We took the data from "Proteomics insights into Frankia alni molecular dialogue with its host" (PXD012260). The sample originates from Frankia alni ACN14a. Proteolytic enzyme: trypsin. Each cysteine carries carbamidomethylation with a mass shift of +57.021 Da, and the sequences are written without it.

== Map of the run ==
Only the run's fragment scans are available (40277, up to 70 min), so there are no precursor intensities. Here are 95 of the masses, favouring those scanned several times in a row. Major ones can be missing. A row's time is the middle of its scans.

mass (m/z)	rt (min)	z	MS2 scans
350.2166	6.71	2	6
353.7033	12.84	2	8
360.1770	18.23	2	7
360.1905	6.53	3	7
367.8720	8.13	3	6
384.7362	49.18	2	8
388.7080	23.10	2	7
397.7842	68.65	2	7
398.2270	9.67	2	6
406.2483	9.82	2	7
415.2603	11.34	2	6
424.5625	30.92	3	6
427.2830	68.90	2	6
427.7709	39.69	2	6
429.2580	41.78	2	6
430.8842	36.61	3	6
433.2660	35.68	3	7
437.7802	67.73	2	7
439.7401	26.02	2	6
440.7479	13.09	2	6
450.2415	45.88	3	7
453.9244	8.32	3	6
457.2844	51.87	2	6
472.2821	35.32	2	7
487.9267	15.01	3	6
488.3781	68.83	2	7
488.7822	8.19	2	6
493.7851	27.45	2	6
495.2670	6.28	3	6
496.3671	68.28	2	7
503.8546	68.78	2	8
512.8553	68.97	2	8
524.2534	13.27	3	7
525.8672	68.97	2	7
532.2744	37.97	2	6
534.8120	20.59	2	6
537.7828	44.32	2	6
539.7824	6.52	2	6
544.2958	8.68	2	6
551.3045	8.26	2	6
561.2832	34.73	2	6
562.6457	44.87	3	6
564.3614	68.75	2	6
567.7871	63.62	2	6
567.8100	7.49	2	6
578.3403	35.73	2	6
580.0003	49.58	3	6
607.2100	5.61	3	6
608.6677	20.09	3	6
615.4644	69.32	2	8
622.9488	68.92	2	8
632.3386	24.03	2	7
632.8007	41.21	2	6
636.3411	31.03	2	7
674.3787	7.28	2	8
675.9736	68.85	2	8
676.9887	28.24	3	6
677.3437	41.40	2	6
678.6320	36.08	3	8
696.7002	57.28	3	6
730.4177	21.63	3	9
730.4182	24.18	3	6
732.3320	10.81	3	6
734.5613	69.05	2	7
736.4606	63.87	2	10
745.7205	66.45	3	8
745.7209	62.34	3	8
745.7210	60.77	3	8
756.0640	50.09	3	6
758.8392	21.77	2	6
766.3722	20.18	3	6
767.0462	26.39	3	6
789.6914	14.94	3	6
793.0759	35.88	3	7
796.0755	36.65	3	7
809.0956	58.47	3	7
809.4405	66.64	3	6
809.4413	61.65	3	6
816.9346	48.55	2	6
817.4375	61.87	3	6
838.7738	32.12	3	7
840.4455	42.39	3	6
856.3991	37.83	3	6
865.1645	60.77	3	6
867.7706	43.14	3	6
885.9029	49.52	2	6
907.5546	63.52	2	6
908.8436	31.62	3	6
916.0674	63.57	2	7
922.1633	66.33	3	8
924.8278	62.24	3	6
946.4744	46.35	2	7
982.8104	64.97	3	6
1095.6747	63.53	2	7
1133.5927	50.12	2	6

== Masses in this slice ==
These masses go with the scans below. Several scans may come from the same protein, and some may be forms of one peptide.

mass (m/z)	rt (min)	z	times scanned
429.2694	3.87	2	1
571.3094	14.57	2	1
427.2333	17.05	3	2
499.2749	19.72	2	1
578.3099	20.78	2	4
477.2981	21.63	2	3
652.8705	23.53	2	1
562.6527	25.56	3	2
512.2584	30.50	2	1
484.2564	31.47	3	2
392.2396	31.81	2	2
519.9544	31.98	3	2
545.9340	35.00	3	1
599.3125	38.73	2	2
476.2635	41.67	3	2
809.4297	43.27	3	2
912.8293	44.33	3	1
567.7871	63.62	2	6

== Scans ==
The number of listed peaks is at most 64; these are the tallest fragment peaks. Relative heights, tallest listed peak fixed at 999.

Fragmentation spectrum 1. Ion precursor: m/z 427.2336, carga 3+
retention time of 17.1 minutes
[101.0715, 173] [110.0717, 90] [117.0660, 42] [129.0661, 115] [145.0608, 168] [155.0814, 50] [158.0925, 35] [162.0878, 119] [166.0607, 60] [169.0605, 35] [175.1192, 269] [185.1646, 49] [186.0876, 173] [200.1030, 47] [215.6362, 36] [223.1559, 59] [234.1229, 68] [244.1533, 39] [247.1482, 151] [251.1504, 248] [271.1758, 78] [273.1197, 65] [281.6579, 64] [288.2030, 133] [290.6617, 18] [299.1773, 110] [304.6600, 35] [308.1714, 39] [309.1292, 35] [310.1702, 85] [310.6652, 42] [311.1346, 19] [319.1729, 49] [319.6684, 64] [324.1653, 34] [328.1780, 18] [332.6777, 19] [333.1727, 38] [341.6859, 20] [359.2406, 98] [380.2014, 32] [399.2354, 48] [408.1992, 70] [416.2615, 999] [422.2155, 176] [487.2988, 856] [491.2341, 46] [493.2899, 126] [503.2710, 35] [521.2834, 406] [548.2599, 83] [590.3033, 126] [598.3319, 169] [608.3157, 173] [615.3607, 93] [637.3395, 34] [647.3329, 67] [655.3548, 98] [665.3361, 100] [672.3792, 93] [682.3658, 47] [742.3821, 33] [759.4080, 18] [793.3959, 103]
Rank 1: LHGGGVSGQAGALR
Confidence: 99%
Other candidates: none close
Protein: Small ribosomal subunit protein uS9 (rpsI, Q0RRN8)
Peaks accounted for: 101.07 imm. Q, 110.07 imm. H, 117.07 internal SG-CO, 129.07 internal AG, 145.06 internal SG, 158.09 y1-NH3, 175.12 y1, 186.09 internal GQ, 200.10 internal QA, 223.16 a2, 244.15 y5^2, 251.15 b2, 271.18 y2-NH3, 273.12 internal SGQ, 288.20 y2, 304.66 b7^2, 308.17 b3, 309.13 internal HGGG, 324.17 b8-H2O^2, 328.18 y7-NH3^2, 333.17 b8^2, 359.24 y3, 399.24 y4-NH3, 416.26 y4, 422.22 b5, 487.30 y5, 493.29 a6, 503.27 b6-H2O, 521.28 b6, 590.30 b7-H2O, 598.33 y6-NH3, 608.32 b7, 615.36 y6, 637.34 a8, 647.33 b8-H2O, 655.35 y7-NH3, 665.34 b8, 672.38 y7, 742.38 y8-NH3, 759.41 y8, 793.40 b9

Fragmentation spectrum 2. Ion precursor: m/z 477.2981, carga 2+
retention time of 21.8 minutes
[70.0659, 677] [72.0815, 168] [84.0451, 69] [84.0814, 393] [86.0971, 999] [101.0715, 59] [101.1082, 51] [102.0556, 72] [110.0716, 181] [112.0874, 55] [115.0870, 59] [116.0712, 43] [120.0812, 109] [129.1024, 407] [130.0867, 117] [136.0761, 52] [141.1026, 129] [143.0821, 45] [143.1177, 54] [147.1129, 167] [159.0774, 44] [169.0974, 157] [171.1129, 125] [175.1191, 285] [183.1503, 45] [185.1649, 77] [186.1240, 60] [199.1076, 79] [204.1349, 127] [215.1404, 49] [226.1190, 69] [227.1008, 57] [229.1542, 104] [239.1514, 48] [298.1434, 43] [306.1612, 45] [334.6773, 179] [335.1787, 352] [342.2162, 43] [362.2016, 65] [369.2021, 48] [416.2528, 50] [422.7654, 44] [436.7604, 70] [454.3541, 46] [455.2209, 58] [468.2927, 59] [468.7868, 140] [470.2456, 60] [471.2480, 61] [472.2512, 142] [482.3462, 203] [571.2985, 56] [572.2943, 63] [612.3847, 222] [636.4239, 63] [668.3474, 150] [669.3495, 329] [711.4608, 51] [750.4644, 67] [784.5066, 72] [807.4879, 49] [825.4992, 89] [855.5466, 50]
Rank 1: VRLLPGNGK
Confidence: 99%
Other candidates: none close
Protein: Small ribosomal subunit protein uS9 (rpsI, Q0RRN8)
Peaks accounted for: 70.07 imm. P, 72.08 imm. V, 84.08 imm. K-NH3, 86.10 imm. L/I, 101.11 imm. K, 112.09 imm. R-NH3, 129.10 y1-H2O, 130.09 y1-NH3, 147.11 y1, 186.12 y2-H2O, 204.13 y2, 239.15 b2-NH3, 454.35 a4, 455.22 y5-NH3, 468.29 precursor-H2O^2, 468.79 precursor-NH3^2, 472.25 y5, 482.35 b4, 636.42 b6, 750.46 b7, 807.49 b8
Likely interfering peptide: LGLPTTHGR [z=2] - 171.11 b2, 175.12 y1, 369.20 y3, 470.25 y4, 571.30 y5, 668.35 y6

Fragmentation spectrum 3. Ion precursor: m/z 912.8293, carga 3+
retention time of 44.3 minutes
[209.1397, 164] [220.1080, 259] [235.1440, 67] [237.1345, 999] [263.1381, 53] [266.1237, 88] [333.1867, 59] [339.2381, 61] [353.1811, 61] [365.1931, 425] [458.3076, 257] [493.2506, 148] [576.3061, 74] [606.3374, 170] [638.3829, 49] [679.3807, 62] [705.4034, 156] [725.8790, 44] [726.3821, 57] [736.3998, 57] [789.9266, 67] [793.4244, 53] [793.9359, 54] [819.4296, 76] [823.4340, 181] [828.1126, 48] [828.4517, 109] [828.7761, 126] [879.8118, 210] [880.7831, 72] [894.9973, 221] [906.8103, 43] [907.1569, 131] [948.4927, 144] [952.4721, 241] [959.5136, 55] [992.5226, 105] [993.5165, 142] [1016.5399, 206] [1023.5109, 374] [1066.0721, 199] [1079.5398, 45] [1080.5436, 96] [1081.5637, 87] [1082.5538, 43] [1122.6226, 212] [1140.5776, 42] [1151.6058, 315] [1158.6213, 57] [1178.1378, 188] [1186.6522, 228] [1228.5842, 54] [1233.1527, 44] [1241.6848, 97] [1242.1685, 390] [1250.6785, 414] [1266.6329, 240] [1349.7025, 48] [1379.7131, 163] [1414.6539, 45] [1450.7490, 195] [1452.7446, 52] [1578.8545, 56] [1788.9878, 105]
Rank 1: VHQQLVNEPLKALDKAESYDIVAR
Confidence: 99%
Other candidates: none close
Protein: Small ribosomal subunit protein uS9 (rpsI, Q0RRN8)
Peaks accounted for: 209.14 a2, 237.13 b2, 266.12 internal HQ, 339.24 internal PLK, 365.19 b3, 458.31 y4, 493.25 b4, 576.31 y10^2, 606.34 b5, 638.38 internal PLKALD, 679.38 b12^2, 705.40 b6, 725.88 y13^2, 726.38 y13^2+i, 736.40 y6, 789.93 y14^2, 823.43 y7, 895.00 y16^2, 907.16 precursor-NH3^3, 948.49 b8, 952.47 y8, 959.51 y17^2, 992.52 b18-NH3^2, 1016.54 y18^2, 1023.51 y9, 1066.07 y19^2, 1122.62 y20^2, 1151.61 y10, 1158.62 b10, 1178.14 y21-NH3^2, 1186.65 y21^2, 1242.17 y22-NH3^2, 1250.68 y22^2, 1266.63 y11, 1379.71 y12, 1450.75 y13, 1578.85 y14, 1788.99 y16

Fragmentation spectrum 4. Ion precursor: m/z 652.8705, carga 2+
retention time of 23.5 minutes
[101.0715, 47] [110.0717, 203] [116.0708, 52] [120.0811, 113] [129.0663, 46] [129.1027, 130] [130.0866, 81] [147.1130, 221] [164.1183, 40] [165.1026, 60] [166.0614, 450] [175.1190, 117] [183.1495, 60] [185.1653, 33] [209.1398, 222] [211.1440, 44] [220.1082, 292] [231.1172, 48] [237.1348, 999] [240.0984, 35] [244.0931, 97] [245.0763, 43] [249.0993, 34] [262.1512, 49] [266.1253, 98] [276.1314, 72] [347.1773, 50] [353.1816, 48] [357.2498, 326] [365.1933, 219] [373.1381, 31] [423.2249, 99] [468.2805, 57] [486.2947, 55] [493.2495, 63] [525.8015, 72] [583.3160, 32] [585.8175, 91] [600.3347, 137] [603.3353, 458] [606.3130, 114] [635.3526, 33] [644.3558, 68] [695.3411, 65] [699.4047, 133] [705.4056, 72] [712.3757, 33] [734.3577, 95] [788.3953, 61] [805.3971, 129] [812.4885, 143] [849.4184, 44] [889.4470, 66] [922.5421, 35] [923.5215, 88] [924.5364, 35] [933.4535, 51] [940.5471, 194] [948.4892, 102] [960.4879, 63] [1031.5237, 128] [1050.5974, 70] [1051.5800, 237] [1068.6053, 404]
Compared with scan 3, this peptide measures about 1431.74 Da lighter. Recurring here: that scan's b2, b3, b4, b6 and b8. Moved by the same mass: scan 3's y14 to 147.11 (y1 here), y16 to 357.25 (y3 here).
Rank 1: VHQQLVNEPLK
Confidence: 99%
Other candidates: none close
Protein: Small ribosomal subunit protein uS9 (rpsI, Q0RRN8)
Peaks accounted for: 101.07 imm. Q, 110.07 imm. H, 129.10 y1-H2O, 130.09 y1-NH3, 147.11 y1, 183.15 internal PL-CO, 209.14 a2, 211.14 internal PL, 237.13 b2, 244.09 internal NE, 266.13 internal HQ, 357.25 y3, 365.19 b3, 468.28 y4-H2O, 486.29 y4, 493.25 b4, 525.80 y9-H2O^2, 600.33 y5, 603.34 y10^2, 644.36 precursor-NH3^2, 699.40 y6, 705.41 b6, 812.49 y7, 922.54 y8-H2O, 923.52 y8-NH3, 940.55 y8, 948.49 b8, 1050.60 y9-H2O, 1051.58 y9-NH3, 1068.61 y9

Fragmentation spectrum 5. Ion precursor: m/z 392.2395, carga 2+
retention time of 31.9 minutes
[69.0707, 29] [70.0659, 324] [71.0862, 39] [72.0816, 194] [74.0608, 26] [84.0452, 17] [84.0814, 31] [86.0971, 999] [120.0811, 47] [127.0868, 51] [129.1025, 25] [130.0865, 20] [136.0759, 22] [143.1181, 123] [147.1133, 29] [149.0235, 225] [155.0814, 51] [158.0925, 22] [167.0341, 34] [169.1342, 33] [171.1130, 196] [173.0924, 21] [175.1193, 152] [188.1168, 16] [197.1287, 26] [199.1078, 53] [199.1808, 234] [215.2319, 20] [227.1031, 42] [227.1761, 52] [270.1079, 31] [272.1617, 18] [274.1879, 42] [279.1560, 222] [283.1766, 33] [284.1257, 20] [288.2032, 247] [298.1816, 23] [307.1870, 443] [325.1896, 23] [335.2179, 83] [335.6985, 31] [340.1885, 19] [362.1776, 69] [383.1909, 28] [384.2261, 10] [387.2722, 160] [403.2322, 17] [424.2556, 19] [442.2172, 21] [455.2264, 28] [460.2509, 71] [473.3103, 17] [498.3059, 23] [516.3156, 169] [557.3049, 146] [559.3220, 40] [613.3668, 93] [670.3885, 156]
Rank 1: IGPELVR
Confidence: 99%
Other candidates: none close
Protein: Uncharacterized protein (FRAAL3289, Q0RKM4)
Peaks accounted for: 70.07 imm. P, 72.08 imm. V, 84.05 imm. E-H2O, 86.10 imm. L/I, 127.09 internal GP-CO, 143.12 a2, 155.08 internal GP, 158.09 y1-NH3, 171.11 b2, 175.12 y1, 199.11 internal PE-CO, 227.10 internal PE, 274.19 y2, 284.13 internal GPE, 298.18 y5-H2O^2, 307.19 y5^2, 335.70 y6^2, 340.19 internal PEL, 387.27 y3, 498.31 y4-H2O, 516.32 y4, 613.37 y5, 670.39 y6

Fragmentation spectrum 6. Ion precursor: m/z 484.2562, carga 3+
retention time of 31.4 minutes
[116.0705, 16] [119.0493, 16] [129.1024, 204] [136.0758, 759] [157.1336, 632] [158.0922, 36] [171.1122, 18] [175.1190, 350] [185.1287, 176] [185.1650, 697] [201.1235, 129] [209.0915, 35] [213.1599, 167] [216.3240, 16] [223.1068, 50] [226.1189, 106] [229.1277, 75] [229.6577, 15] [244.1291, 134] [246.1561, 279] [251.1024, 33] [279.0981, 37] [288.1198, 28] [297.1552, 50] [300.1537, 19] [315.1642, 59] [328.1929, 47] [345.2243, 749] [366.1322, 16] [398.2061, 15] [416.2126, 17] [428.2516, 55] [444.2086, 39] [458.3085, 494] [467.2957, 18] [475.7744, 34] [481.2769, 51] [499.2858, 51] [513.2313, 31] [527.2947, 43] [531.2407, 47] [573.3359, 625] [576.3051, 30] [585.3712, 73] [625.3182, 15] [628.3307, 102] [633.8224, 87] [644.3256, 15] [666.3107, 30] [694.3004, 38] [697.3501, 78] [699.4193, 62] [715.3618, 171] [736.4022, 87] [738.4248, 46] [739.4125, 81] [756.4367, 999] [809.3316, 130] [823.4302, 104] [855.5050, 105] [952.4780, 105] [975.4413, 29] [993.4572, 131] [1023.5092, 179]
Relative to scan 3, the neutral mass is about 1285.72 Da lighter. Shared peaks include that scan's y4, y6, y7, y8, y9 and y10^2.
Rank 1: ALDKAESYDIVAR
Confidence: 99%
Other candidates: none close
Protein: Small ribosomal subunit protein uS9 (rpsI, Q0RRN8)
Peaks accounted for: 136.08 imm. Y, 157.13 a2, 158.09 y1-NH3, 171.11 internal VA, 175.12 y1, 185.13 b2, 223.11 internal SY-CO, 229.13 y2-NH3, 229.66 y4^2, 244.13 internal DK, 246.16 y2, 251.10 internal SY, 279.10 internal YD, 288.12 internal AES, 300.15 b3, 315.16 internal DKA, 345.22 y3, 366.13 internal SYD, 416.21 internal KAES, 428.25 b4, 444.21 internal DKAE, 458.31 y4, 481.28 b5-H2O, 499.29 b5, 573.34 y5, 576.31 y10^2, 628.33 b6, 633.82 y11^2, 697.35 b7-H2O, 715.36 b7, 736.40 y6, 823.43 y7, 952.48 y8, 975.44 b9-H2O, 993.46 b9, 1023.51 y9
Likely interfering peptide: LVGNTPLVR [z=2] - 213.16 b2, 585.37 y5, 699.42 y6, 756.44 y7, 855.51 y8

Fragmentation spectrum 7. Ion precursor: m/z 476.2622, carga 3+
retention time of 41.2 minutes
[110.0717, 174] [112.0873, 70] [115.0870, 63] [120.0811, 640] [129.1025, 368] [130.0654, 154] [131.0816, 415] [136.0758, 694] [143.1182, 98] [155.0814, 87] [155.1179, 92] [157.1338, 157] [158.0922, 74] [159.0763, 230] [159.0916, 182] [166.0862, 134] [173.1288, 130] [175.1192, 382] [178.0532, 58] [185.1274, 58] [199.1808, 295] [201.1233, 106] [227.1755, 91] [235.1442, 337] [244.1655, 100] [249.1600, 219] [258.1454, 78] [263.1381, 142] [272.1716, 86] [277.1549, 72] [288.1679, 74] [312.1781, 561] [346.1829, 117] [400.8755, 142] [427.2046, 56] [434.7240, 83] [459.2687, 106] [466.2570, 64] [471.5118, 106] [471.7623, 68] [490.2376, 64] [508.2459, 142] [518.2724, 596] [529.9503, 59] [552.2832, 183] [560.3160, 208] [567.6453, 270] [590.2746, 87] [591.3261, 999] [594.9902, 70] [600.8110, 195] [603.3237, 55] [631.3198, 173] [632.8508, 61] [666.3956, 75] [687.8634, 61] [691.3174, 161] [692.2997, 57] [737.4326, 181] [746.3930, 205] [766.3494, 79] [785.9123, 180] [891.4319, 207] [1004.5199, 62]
Rank 1: LLPGN[Deamidated]GKWTLNGR
Confidence: 95%
Other candidates: none close
Protein: Small ribosomal subunit protein uS9 (rpsI, Q0RRN8)
Peaks accounted for: 112.09 imm. R-NH3, 158.09 y1-NH3, 159.09 imm. W, 175.12 y1, 199.18 a2, 227.18 b2, 346.18 y3, 400.88 y11^3, 459.27 y4, 466.26 y8^2, 552.28 y10^2, 560.32 y5, 600.81 y11^2, 746.39 y6

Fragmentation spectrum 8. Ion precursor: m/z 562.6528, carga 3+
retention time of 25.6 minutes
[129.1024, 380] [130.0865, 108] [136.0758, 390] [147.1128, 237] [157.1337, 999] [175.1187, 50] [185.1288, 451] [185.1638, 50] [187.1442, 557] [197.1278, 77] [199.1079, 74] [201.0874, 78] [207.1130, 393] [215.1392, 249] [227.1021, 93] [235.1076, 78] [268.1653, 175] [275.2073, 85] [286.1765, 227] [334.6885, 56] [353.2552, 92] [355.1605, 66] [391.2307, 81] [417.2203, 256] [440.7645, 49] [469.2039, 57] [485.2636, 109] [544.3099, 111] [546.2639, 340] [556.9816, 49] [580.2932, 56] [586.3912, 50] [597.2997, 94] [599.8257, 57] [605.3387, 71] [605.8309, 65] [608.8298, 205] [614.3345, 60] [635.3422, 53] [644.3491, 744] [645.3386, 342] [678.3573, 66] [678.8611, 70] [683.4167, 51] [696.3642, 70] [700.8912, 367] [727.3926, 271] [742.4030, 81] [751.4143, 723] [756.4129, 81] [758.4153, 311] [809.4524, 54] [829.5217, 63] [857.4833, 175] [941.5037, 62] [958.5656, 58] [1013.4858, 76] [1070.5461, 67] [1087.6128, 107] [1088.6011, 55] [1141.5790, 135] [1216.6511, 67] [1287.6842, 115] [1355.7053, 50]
Rank 1: ALTLAEEESRPTLKK
Confidence: 99%
Other candidates: none close
Protein: Small ribosomal subunit protein uS9 (rpsI, Q0RRN8)
Peaks accounted for: 129.10 y1-H2O, 130.09 y1-NH3, 147.11 y1, 157.13 a2, 185.13 b2, 187.14 internal LT-CO, 197.13 internal LT-H2O, 199.11 internal PT, 201.09 internal AE, 215.14 internal LT, 268.17 b3-H2O, 275.21 y2, 286.18 b3, 544.31 y9^2, 556.98 precursor-NH3^3, 586.39 y5, 599.83 y10-H2O^2, 608.83 y10^2, 635.34 y11-H2O^2, 644.35 y11^2, 700.89 y12^2, 742.40 y13-H2O^2, 751.41 y13^2, 829.52 y7, 958.57 y8, 1087.61 y9, 1216.65 y10, 1287.68 y11
Likely interfering peptide: AYPEQNKVLVEGANR [z=3] - 175.12 y1, 235.11 b2, 417.22 y4, 546.26 y5, 758.42 y7, 857.48 y8

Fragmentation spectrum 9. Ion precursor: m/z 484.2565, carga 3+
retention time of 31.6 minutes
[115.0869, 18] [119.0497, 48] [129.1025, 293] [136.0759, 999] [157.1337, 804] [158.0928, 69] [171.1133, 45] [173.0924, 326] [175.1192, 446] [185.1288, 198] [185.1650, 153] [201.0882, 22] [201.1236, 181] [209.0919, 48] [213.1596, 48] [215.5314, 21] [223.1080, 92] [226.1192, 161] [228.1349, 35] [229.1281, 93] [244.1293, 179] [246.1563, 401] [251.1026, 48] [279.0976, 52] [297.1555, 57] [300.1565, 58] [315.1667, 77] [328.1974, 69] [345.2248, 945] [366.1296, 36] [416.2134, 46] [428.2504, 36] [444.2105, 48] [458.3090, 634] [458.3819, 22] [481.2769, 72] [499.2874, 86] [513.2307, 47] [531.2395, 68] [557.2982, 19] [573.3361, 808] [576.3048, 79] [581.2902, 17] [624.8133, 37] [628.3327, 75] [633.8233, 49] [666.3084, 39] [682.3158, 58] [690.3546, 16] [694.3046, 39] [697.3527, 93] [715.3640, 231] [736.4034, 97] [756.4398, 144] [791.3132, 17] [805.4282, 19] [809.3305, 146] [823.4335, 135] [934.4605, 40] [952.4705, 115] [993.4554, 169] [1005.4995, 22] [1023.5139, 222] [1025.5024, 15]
Same precursor as scan 6 and at about the same time. The peaks in common include that scan's y4, y5, y6, y7, y8, y9, y10^2 and y11^2.
Rank 1: ALDKAESYDIVAR
Confidence: 99%
Other candidates: none close
Protein: Small ribosomal subunit protein uS9 (rpsI, Q0RRN8)
Peaks accounted for: 136.08 imm. Y, 157.13 a2, 158.09 y1-NH3, 171.11 internal VA, 173.09 internal AE-CO, 175.12 y1, 185.13 b2, 185.17 internal IV-CO, 201.09 internal AE, 213.16 internal IV, 223.11 internal SY-CO, 229.13 y2-NH3, 244.13 internal DK, 246.16 y2, 251.10 internal SY, 279.10 internal YD, 300.16 b3, 315.17 internal DKA, 328.20 y3-NH3, 345.22 y3, 366.13 internal SYD, 416.21 internal KAES, 428.25 b4, 444.21 internal DKAE, 458.31 y4, 481.28 b5-H2O, 499.29 b5, 573.34 y5, 576.30 y10^2, 624.81 y11-H2O^2, 628.33 b6, 633.82 y11^2, 690.35 y12^2, 697.35 b7-H2O, 715.36 b7, 736.40 y6, 805.43 y7-H2O, 823.43 y7, 934.46 y8-H2O, 952.47 y8, 993.46 b9, 1005.50 y9-H2O, 1023.51 y9

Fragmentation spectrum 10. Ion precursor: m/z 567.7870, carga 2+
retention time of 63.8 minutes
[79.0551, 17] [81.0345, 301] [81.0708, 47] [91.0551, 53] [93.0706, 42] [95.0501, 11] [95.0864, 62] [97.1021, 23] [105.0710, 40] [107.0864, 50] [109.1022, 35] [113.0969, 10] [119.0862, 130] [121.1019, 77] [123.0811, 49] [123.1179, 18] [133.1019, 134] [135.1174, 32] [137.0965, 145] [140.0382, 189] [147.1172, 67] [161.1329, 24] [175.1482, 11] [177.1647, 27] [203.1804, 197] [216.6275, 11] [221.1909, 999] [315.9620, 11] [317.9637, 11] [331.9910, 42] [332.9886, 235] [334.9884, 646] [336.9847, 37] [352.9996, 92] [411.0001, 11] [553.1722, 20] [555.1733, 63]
Rank 1: unknown

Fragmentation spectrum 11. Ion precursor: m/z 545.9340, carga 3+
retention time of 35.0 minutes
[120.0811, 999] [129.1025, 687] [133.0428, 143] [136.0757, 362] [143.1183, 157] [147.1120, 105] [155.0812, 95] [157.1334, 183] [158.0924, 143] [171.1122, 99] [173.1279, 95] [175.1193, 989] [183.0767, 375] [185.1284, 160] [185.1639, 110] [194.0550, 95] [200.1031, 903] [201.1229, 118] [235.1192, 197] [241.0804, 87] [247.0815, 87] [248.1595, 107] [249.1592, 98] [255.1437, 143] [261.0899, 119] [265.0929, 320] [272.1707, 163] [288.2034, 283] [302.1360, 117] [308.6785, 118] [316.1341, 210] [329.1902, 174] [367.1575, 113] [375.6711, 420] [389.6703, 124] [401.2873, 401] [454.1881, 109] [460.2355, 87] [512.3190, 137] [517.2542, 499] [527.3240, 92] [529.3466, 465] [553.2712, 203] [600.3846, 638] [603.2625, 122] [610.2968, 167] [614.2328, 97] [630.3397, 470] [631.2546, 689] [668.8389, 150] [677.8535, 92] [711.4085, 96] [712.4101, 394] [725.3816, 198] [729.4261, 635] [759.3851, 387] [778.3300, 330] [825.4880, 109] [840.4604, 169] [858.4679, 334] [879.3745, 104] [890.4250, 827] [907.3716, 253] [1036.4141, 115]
Rank 1: CGRQEFEEAQLLR
Confidence: 99%
Other candidates: none close
Protein: Uncharacterized protein (FRAAL3289, Q0RKM4)
Peaks accounted for: 120.08 imm. F, 133.04 a1, 158.09 y1-NH3, 175.12 y1, 200.10 internal AQ, 288.20 y2, 316.13 b5^2, 389.67 b6^2, 401.29 y3, 454.19 b7^2, 512.32 y4-NH3, 529.35 y4, 600.38 y5, 614.23 b5-NH3, 711.41 y6-H2O, 729.43 y6, 778.33 b6, 840.46 y7-H2O, 858.47 y7, 879.37 a7, 907.37 b7, 1036.41 b8

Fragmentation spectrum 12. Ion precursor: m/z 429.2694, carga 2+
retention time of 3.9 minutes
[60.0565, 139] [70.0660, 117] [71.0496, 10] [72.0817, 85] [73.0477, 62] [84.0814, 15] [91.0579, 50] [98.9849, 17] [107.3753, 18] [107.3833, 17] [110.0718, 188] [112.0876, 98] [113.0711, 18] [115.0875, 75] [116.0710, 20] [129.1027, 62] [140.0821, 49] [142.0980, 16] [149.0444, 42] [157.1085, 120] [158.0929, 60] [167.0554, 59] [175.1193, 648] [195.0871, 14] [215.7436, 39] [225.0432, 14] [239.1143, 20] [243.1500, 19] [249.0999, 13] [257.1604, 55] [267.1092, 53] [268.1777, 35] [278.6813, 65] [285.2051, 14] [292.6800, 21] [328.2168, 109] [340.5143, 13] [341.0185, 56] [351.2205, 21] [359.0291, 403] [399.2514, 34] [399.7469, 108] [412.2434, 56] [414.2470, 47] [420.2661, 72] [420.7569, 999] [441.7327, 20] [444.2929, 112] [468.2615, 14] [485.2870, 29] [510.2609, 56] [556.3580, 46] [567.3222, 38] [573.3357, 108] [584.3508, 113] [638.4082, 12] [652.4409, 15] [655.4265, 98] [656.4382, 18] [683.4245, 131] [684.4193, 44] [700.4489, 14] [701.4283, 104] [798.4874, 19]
Rank 1: RKEAVVR
Confidence: 99%
Other candidates: none close
Protein: Small ribosomal subunit protein uS9 (rpsI, Q0RRN8)
Peaks accounted for: 72.08 imm. V, 84.08 imm. K-NH3, 112.09 imm. R-NH3, 157.11 y1-H2O, 158.09 y1-NH3, 175.12 y1, 243.15 b4^2, 257.16 y2-NH3, 268.18 b2-NH3, 285.21 b2, 292.68 b5^2, 351.22 y6^2, 414.25 b3, 420.27 precursor-H2O^2, 420.76 precursor-NH3^2, 444.29 y4, 468.26 b4-NH3, 485.29 b4, 556.36 a5, 567.32 b5-NH3, 573.34 y5, 584.35 b5, 655.43 a6, 683.42 b6, 701.43 y6

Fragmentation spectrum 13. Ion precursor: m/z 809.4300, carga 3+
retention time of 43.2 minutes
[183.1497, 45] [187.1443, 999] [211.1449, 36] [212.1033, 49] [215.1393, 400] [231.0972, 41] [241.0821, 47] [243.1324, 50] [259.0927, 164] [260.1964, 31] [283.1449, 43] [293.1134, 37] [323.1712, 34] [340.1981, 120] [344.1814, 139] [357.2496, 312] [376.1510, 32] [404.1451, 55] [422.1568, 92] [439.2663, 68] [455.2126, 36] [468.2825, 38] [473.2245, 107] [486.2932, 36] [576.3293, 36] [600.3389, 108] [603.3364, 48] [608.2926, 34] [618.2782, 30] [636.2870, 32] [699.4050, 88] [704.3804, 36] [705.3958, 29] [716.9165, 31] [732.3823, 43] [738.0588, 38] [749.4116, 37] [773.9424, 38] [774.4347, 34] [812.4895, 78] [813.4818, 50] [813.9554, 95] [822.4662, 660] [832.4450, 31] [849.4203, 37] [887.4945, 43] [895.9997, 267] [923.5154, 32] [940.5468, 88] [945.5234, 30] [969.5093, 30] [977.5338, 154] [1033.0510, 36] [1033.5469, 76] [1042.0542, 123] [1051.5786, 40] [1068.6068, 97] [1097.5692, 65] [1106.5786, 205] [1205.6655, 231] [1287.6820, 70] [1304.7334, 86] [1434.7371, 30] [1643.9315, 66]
Against scan 4, the neutral mass is about 1121.54 Da heavier. Shared peaks include that scan's y3, y4, y5, y6, y7, y8, y9 and y10^2.
Rank 1: TLEEYFPNKVHQQLVNEPLK
Confidence: 99%
Other candidates: none close
Protein: Small ribosomal subunit protein uS9 (rpsI, Q0RRN8)
Peaks accounted for: 183.15 internal PL-CO, 187.14 a2, 211.14 internal PL, 212.10 internal PN, 215.14 b2, 231.10 internal EE-CO, 241.08 internal EE-H2O, 243.13 internal LE, 259.09 internal EE, 260.20 y2, 293.11 internal EY, 340.20 internal PNK, 344.18 b3, 357.25 y3, 404.15 internal EEY-H2O, 422.16 internal EEY, 439.27 internal PNKV, 455.21 b4-H2O, 468.28 y4-H2O, 473.22 b4, 486.29 y4, 576.33 internal PNKVH, 600.34 y5, 603.34 y10^2, 608.29 a5, 618.28 b5-H2O, 636.29 b5, 699.41 y6, 704.38 internal PNKVHQ, 716.92 y12^2, 773.94 y13^2, 812.49 y7, 813.96 y14-NH3^2, 822.47 y14^2, 887.49 y15-NH3^2, 896.00 y15^2, 923.52 y8-NH3, 940.55 y8, 977.53 y16^2, 1033.05 y17-H2O^2, 1033.55 y17-NH3^2, 1042.05 y17^2, 1051.58 y9-NH3, 1068.61 y9, 1097.57 y18-H2O^2, 1106.58 y18^2, 1205.67 y10, 1304.73 y11, 1643.93 y14

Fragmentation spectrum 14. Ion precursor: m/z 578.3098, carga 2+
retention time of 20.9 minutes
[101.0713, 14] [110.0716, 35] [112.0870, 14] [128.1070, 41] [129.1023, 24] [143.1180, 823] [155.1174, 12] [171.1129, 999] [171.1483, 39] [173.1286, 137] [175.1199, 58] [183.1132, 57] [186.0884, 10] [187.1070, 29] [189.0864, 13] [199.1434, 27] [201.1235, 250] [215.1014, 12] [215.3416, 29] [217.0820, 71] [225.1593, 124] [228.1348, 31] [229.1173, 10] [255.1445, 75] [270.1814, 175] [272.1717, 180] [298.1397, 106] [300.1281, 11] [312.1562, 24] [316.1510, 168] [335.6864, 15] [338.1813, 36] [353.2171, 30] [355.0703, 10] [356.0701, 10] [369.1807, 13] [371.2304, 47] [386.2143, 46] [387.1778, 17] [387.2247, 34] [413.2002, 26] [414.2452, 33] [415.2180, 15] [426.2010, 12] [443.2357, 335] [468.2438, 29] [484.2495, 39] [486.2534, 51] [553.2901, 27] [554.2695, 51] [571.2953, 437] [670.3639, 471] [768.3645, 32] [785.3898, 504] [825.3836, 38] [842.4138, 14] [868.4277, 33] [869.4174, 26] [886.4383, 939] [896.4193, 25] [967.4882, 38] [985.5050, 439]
Rank 1: AVVTDVQGNPR
Confidence: 99%
Other candidates: none close
Protein: Small ribosomal subunit protein uS9 (rpsI, Q0RRN8)
Peaks accounted for: 101.07 imm. Q, 112.09 imm. R-NH3, 143.12 a2, 171.11 b2, 171.15 internal VV-CO, 173.13 internal VT-CO, 175.12 y1, 183.11 internal VT-H2O, 186.09 internal QG, 187.11 internal DV-CO, 189.09 internal TD-CO, 199.14 internal VV, 201.12 internal VT, 215.10 internal DV, 217.08 internal TD, 228.13 internal VQ, 255.14 y2-NH3, 270.18 b3, 272.17 y2, 298.14 internal VTD-H2O, 300.13 internal QGN, 316.15 internal VTD, 335.69 y6^2, 353.22 b4-H2O, 371.23 b4, 386.21 y3, 415.22 internal VVTD, 443.24 y4, 468.24 b5-H2O, 484.25 y9-H2O^2, 486.25 b5, 554.27 y5-NH3, 571.30 y5, 670.36 y6, 768.36 y7-NH3, 785.39 y7, 868.43 y8-H2O, 869.42 y8-NH3, 886.44 y8, 967.49 y9-H2O, 985.51 y9

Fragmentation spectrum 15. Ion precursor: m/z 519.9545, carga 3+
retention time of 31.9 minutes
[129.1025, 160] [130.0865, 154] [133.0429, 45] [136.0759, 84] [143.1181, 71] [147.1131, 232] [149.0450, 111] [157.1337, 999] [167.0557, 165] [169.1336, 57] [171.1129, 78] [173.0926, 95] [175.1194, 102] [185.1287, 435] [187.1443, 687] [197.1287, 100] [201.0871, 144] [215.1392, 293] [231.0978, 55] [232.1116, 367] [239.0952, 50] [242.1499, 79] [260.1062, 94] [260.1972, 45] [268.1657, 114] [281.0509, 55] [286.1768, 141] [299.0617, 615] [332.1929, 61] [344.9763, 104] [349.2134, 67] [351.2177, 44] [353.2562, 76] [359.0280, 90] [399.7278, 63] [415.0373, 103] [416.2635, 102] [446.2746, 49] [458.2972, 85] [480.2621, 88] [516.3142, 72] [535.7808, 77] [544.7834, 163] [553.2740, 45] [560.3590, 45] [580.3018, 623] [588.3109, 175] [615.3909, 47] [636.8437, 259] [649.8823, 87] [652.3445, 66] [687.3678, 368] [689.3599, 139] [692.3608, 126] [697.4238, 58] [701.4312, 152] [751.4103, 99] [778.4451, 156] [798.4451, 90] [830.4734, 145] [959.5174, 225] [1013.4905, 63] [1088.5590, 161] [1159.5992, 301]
Relative to scan 8, the neutral mass is about 128.09 Da lighter. The peaks in common include that scan's b2, b3 and y1. Shifted by that mass, divided by the ion's charge: scan 8's y5 to 458.30 (y4 here), y7 to 701.43 (y6 here), y8 to 830.47 (y7 here), y9 to 959.52 (y8 here), y9^2 to 480.26 (y8^2 here).
Rank 1: ALTLAEEESRPTLK
Confidence: 99%
Other candidates: none close
Protein: Small ribosomal subunit protein uS9 (rpsI, Q0RRN8)
Peaks accounted for: 129.10 y1-H2O, 130.09 y1-NH3, 147.11 y1, 157.13 a2, 173.09 internal AE-CO, 185.13 b2, 187.14 internal LT-CO, 197.13 internal LT-H2O, 201.09 internal AE, 215.14 internal LT, 260.20 y2, 268.17 b3-H2O, 286.18 b3, 351.22 y6^2, 458.30 y4, 480.26 y8^2, 535.78 y9-H2O^2, 544.78 y9^2, 580.30 y10^2, 636.84 y11^2, 687.37 y12^2, 701.43 y6, 830.47 y7, 959.52 y8, 1088.56 y9, 1159.60 y10

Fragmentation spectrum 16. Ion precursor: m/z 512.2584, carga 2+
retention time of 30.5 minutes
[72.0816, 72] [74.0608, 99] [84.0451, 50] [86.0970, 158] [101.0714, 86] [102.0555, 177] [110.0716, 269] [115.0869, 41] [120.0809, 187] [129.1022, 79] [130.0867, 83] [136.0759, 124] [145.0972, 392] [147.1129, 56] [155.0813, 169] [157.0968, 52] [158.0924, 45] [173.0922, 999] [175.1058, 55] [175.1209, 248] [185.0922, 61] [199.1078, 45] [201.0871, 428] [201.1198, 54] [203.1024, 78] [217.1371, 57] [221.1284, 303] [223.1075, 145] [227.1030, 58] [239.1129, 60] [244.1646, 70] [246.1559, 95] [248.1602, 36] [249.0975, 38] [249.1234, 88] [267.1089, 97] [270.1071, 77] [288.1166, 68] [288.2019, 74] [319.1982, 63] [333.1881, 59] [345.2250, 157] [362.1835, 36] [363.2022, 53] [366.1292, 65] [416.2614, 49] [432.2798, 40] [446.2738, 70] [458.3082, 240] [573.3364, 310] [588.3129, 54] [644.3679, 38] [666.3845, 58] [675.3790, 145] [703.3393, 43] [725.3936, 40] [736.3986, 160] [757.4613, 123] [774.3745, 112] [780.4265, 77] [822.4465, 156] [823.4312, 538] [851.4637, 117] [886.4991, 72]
Compared with scan 6, this peptide measures about 427.24 Da lighter. The peaks in common include that scan's y1, y2, y3, y4, y5, y6 and y7. Shifted by that mass: that scan's b6 to 201.09 (b2 here), b7 to 288.12 (b3 here).
Rank 1: AESYDIVAR
Confidence: 99%
Other candidates: none close
Protein: Small ribosomal subunit protein uS9 (rpsI, Q0RRN8)
Peaks accounted for: 72.08 imm. V, 84.05 imm. E-H2O, 86.10 imm. L/I, 102.06 imm. E, 136.08 imm. Y, 158.09 y1-NH3, 173.09 a2, 175.12 y1, 201.09 b2, 246.16 y2, 270.11 b3-H2O, 288.12 b3, 345.23 y3, 366.13 internal SYD, 458.31 y4, 573.34 y5, 736.40 y6, 823.43 y7

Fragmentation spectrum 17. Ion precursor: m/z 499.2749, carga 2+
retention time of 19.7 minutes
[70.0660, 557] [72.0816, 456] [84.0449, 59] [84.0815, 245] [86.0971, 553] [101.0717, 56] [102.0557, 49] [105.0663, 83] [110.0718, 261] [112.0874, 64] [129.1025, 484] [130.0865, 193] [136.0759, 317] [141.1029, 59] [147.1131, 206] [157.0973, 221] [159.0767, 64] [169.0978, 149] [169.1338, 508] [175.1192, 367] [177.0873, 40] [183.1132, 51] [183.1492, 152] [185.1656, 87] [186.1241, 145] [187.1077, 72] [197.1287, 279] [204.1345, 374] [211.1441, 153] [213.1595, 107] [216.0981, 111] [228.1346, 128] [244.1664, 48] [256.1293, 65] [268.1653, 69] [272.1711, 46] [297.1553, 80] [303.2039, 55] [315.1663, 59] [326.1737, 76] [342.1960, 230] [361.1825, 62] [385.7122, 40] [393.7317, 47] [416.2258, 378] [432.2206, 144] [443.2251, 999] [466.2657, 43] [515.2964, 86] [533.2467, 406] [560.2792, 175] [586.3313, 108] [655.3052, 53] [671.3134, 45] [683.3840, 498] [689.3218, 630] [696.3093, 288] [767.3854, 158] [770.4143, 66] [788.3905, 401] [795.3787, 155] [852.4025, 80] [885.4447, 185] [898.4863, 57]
Rank 1: VGASPAVPSGR
Confidence: 99%
Other candidates: none close
Protein: Lysine decarboxylase family protein (FRAAL6100, Q0RCV0)
Peaks accounted for: 70.07 imm. P, 72.08 imm. V, 112.09 imm. R-NH3, 129.10 a2, 157.10 b2, 175.12 y1, 216.10 internal GAS, 228.13 b3, 256.13 internal ASP, 268.17 internal PAV, 297.16 b4-H2O, 315.17 b4, 342.20 y7^2, 385.71 y8^2, 416.23 y4, 515.30 y5, 586.33 y6, 683.38 y7, 770.41 y8
Likely interfering peptide: RFNDYVGK [z=2] - 147.11 y1, 204.13 y2, 303.20 y3, 466.27 y4, 533.25 b4, 696.31 b5, 795.38 b6, 852.40 b7

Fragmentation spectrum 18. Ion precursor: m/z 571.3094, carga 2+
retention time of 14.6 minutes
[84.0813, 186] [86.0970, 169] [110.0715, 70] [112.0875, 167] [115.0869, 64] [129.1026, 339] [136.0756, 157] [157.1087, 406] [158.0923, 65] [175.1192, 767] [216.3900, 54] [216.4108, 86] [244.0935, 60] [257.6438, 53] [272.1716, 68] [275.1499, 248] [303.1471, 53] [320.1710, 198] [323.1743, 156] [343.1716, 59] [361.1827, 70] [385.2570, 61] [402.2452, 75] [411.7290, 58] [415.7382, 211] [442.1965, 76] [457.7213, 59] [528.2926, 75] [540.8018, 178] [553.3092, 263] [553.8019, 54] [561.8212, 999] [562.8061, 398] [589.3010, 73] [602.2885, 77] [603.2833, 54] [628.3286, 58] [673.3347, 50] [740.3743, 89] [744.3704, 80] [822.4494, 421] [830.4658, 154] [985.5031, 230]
Rank 1: RYPPPEQVR
Confidence: 99%
Other candidates: none close
Protein: Lysine decarboxylase family protein (FRAAL6100, Q0RCV0)
Peaks accounted for: 112.09 imm. R-NH3, 136.08 imm. Y, 157.11 y1-H2O, 158.09 y1-NH3, 175.12 y1, 257.64 b4^2, 303.15 b2-NH3, 320.17 b2, 402.25 y3, 411.73 y7^2, 562.81 precursor-NH3^2, 740.37 b6, 822.45 y7, 985.50 y8

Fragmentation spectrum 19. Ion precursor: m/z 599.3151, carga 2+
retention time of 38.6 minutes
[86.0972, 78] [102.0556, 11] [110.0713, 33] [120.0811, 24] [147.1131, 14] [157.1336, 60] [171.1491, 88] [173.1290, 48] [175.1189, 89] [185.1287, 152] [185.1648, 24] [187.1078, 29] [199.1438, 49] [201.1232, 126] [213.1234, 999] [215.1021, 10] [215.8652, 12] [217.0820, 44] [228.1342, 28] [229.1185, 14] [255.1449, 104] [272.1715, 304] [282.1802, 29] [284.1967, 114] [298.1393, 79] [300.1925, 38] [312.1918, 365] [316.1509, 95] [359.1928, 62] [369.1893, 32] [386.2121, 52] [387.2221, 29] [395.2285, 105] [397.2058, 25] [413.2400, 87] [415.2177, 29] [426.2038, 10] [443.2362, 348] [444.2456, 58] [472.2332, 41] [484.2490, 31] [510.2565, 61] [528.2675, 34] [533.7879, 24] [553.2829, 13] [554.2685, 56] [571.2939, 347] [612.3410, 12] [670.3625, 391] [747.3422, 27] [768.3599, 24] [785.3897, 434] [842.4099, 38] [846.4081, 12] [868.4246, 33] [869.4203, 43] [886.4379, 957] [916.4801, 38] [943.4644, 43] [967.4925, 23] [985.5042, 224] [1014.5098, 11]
Against scan 14, this peptide measures about 42.01 Da heavier. The peaks in common include that scan's y2, y3, y4, y5, y6, y7, y8 and y9. Moved by the same mass: scan 14's b2 to 213.12, b3 to 312.19, b4 to 413.24, b5 to 528.27.
Rank 1: [Acetyl]-AVVTDVQGNPR
Confidence: 99%
Other candidates: none close
Protein: Small ribosomal subunit protein uS9 (rpsI, Q0RRN8)
Peaks accounted for: 171.15 internal VV-CO, 173.13 internal VT-CO, 175.12 y1, 185.13 a2, 187.11 internal DV-CO, 199.14 internal VV, 201.12 internal VT, 213.12 b2, 215.10 internal DV, 217.08 internal TD, 228.13 internal VQ, 255.14 y2-NH3, 272.17 y2, 282.18 internal VVT-H2O, 284.20 a3, 298.14 internal VTD-H2O, 300.19 internal VVT, 312.19 b3, 316.15 internal VTD, 369.19 y3-NH3, 386.21 y3, 395.23 b4-H2O, 413.24 b4, 415.22 internal VVTD, 443.24 y4, 484.25 y9-H2O^2, 510.26 b5-H2O, 528.27 b5, 533.79 y10-H2O^2, 554.27 y5-NH3, 571.29 y5, 670.36 y6, 768.36 y7-NH3, 785.39 y7, 868.42 y8-H2O, 886.44 y8, 967.49 y9-H2O, 985.50 y9

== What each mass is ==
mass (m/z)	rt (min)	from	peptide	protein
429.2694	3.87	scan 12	RKEAVVR	rpsI
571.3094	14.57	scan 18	RYPPPEQVR	Lysine decarboxylase family protein (Q0RCV0)
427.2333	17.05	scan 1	LHGGGVSGQAGALR	rpsI
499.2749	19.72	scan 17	VGASPAVPSGR	Lysine decarboxylase family protein (Q0RCV0)
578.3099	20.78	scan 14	AVVTDVQGNPR	rpsI
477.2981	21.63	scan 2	VRLLPGNGK	rpsI
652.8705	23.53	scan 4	VHQQLVNEPLK	rpsI
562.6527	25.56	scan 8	ALTLAEEESRPTLKK	rpsI
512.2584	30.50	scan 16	AESYDIVAR	rpsI
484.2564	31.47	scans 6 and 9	ALDKAESYDIVAR	rpsI
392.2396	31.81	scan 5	IGPELVR	Uncharacterized protein (Q0RKM4)
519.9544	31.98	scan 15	ALTLAEEESRPTLK	rpsI
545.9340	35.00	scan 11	CGRQEFEEAQLLR	Uncharacterized protein (Q0RKM4)
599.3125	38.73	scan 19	[Acetyl]-AVVTDVQGNPR	rpsI
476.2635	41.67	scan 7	LLPGN[Deamidated]GKWTLNGR	rpsI
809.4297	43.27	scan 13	TLEEYFPNKVHQQLVNEPLK	rpsI
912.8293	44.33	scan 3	VHQQLVNEPLKALDKAESYDIVAR	rpsI
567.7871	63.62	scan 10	unknown	-

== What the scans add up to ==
- Scans 1, 2, 3, 4, 6, 7, 8, 9, 12, 13, 14, 15, 16 and 19: 12 peptides of Small ribosomal subunit protein uS9 (rpsI, Q0RRN8). These scans cover residues 2-12, 17-85 and 91-105 of its 135 residues.
- Scans 5 and 11: 2 peptides of Uncharacterized protein (FRAAL3289, Q0RKM4). These scans cover residues 142-154 and 181-187 of its 235 residues.
- Scans 17 and 18: 2 peptides of Lysine decarboxylase family protein (FRAAL6100, Q0RCV0). These scans cover residues 52-62 and 65-73 of its 319 residues.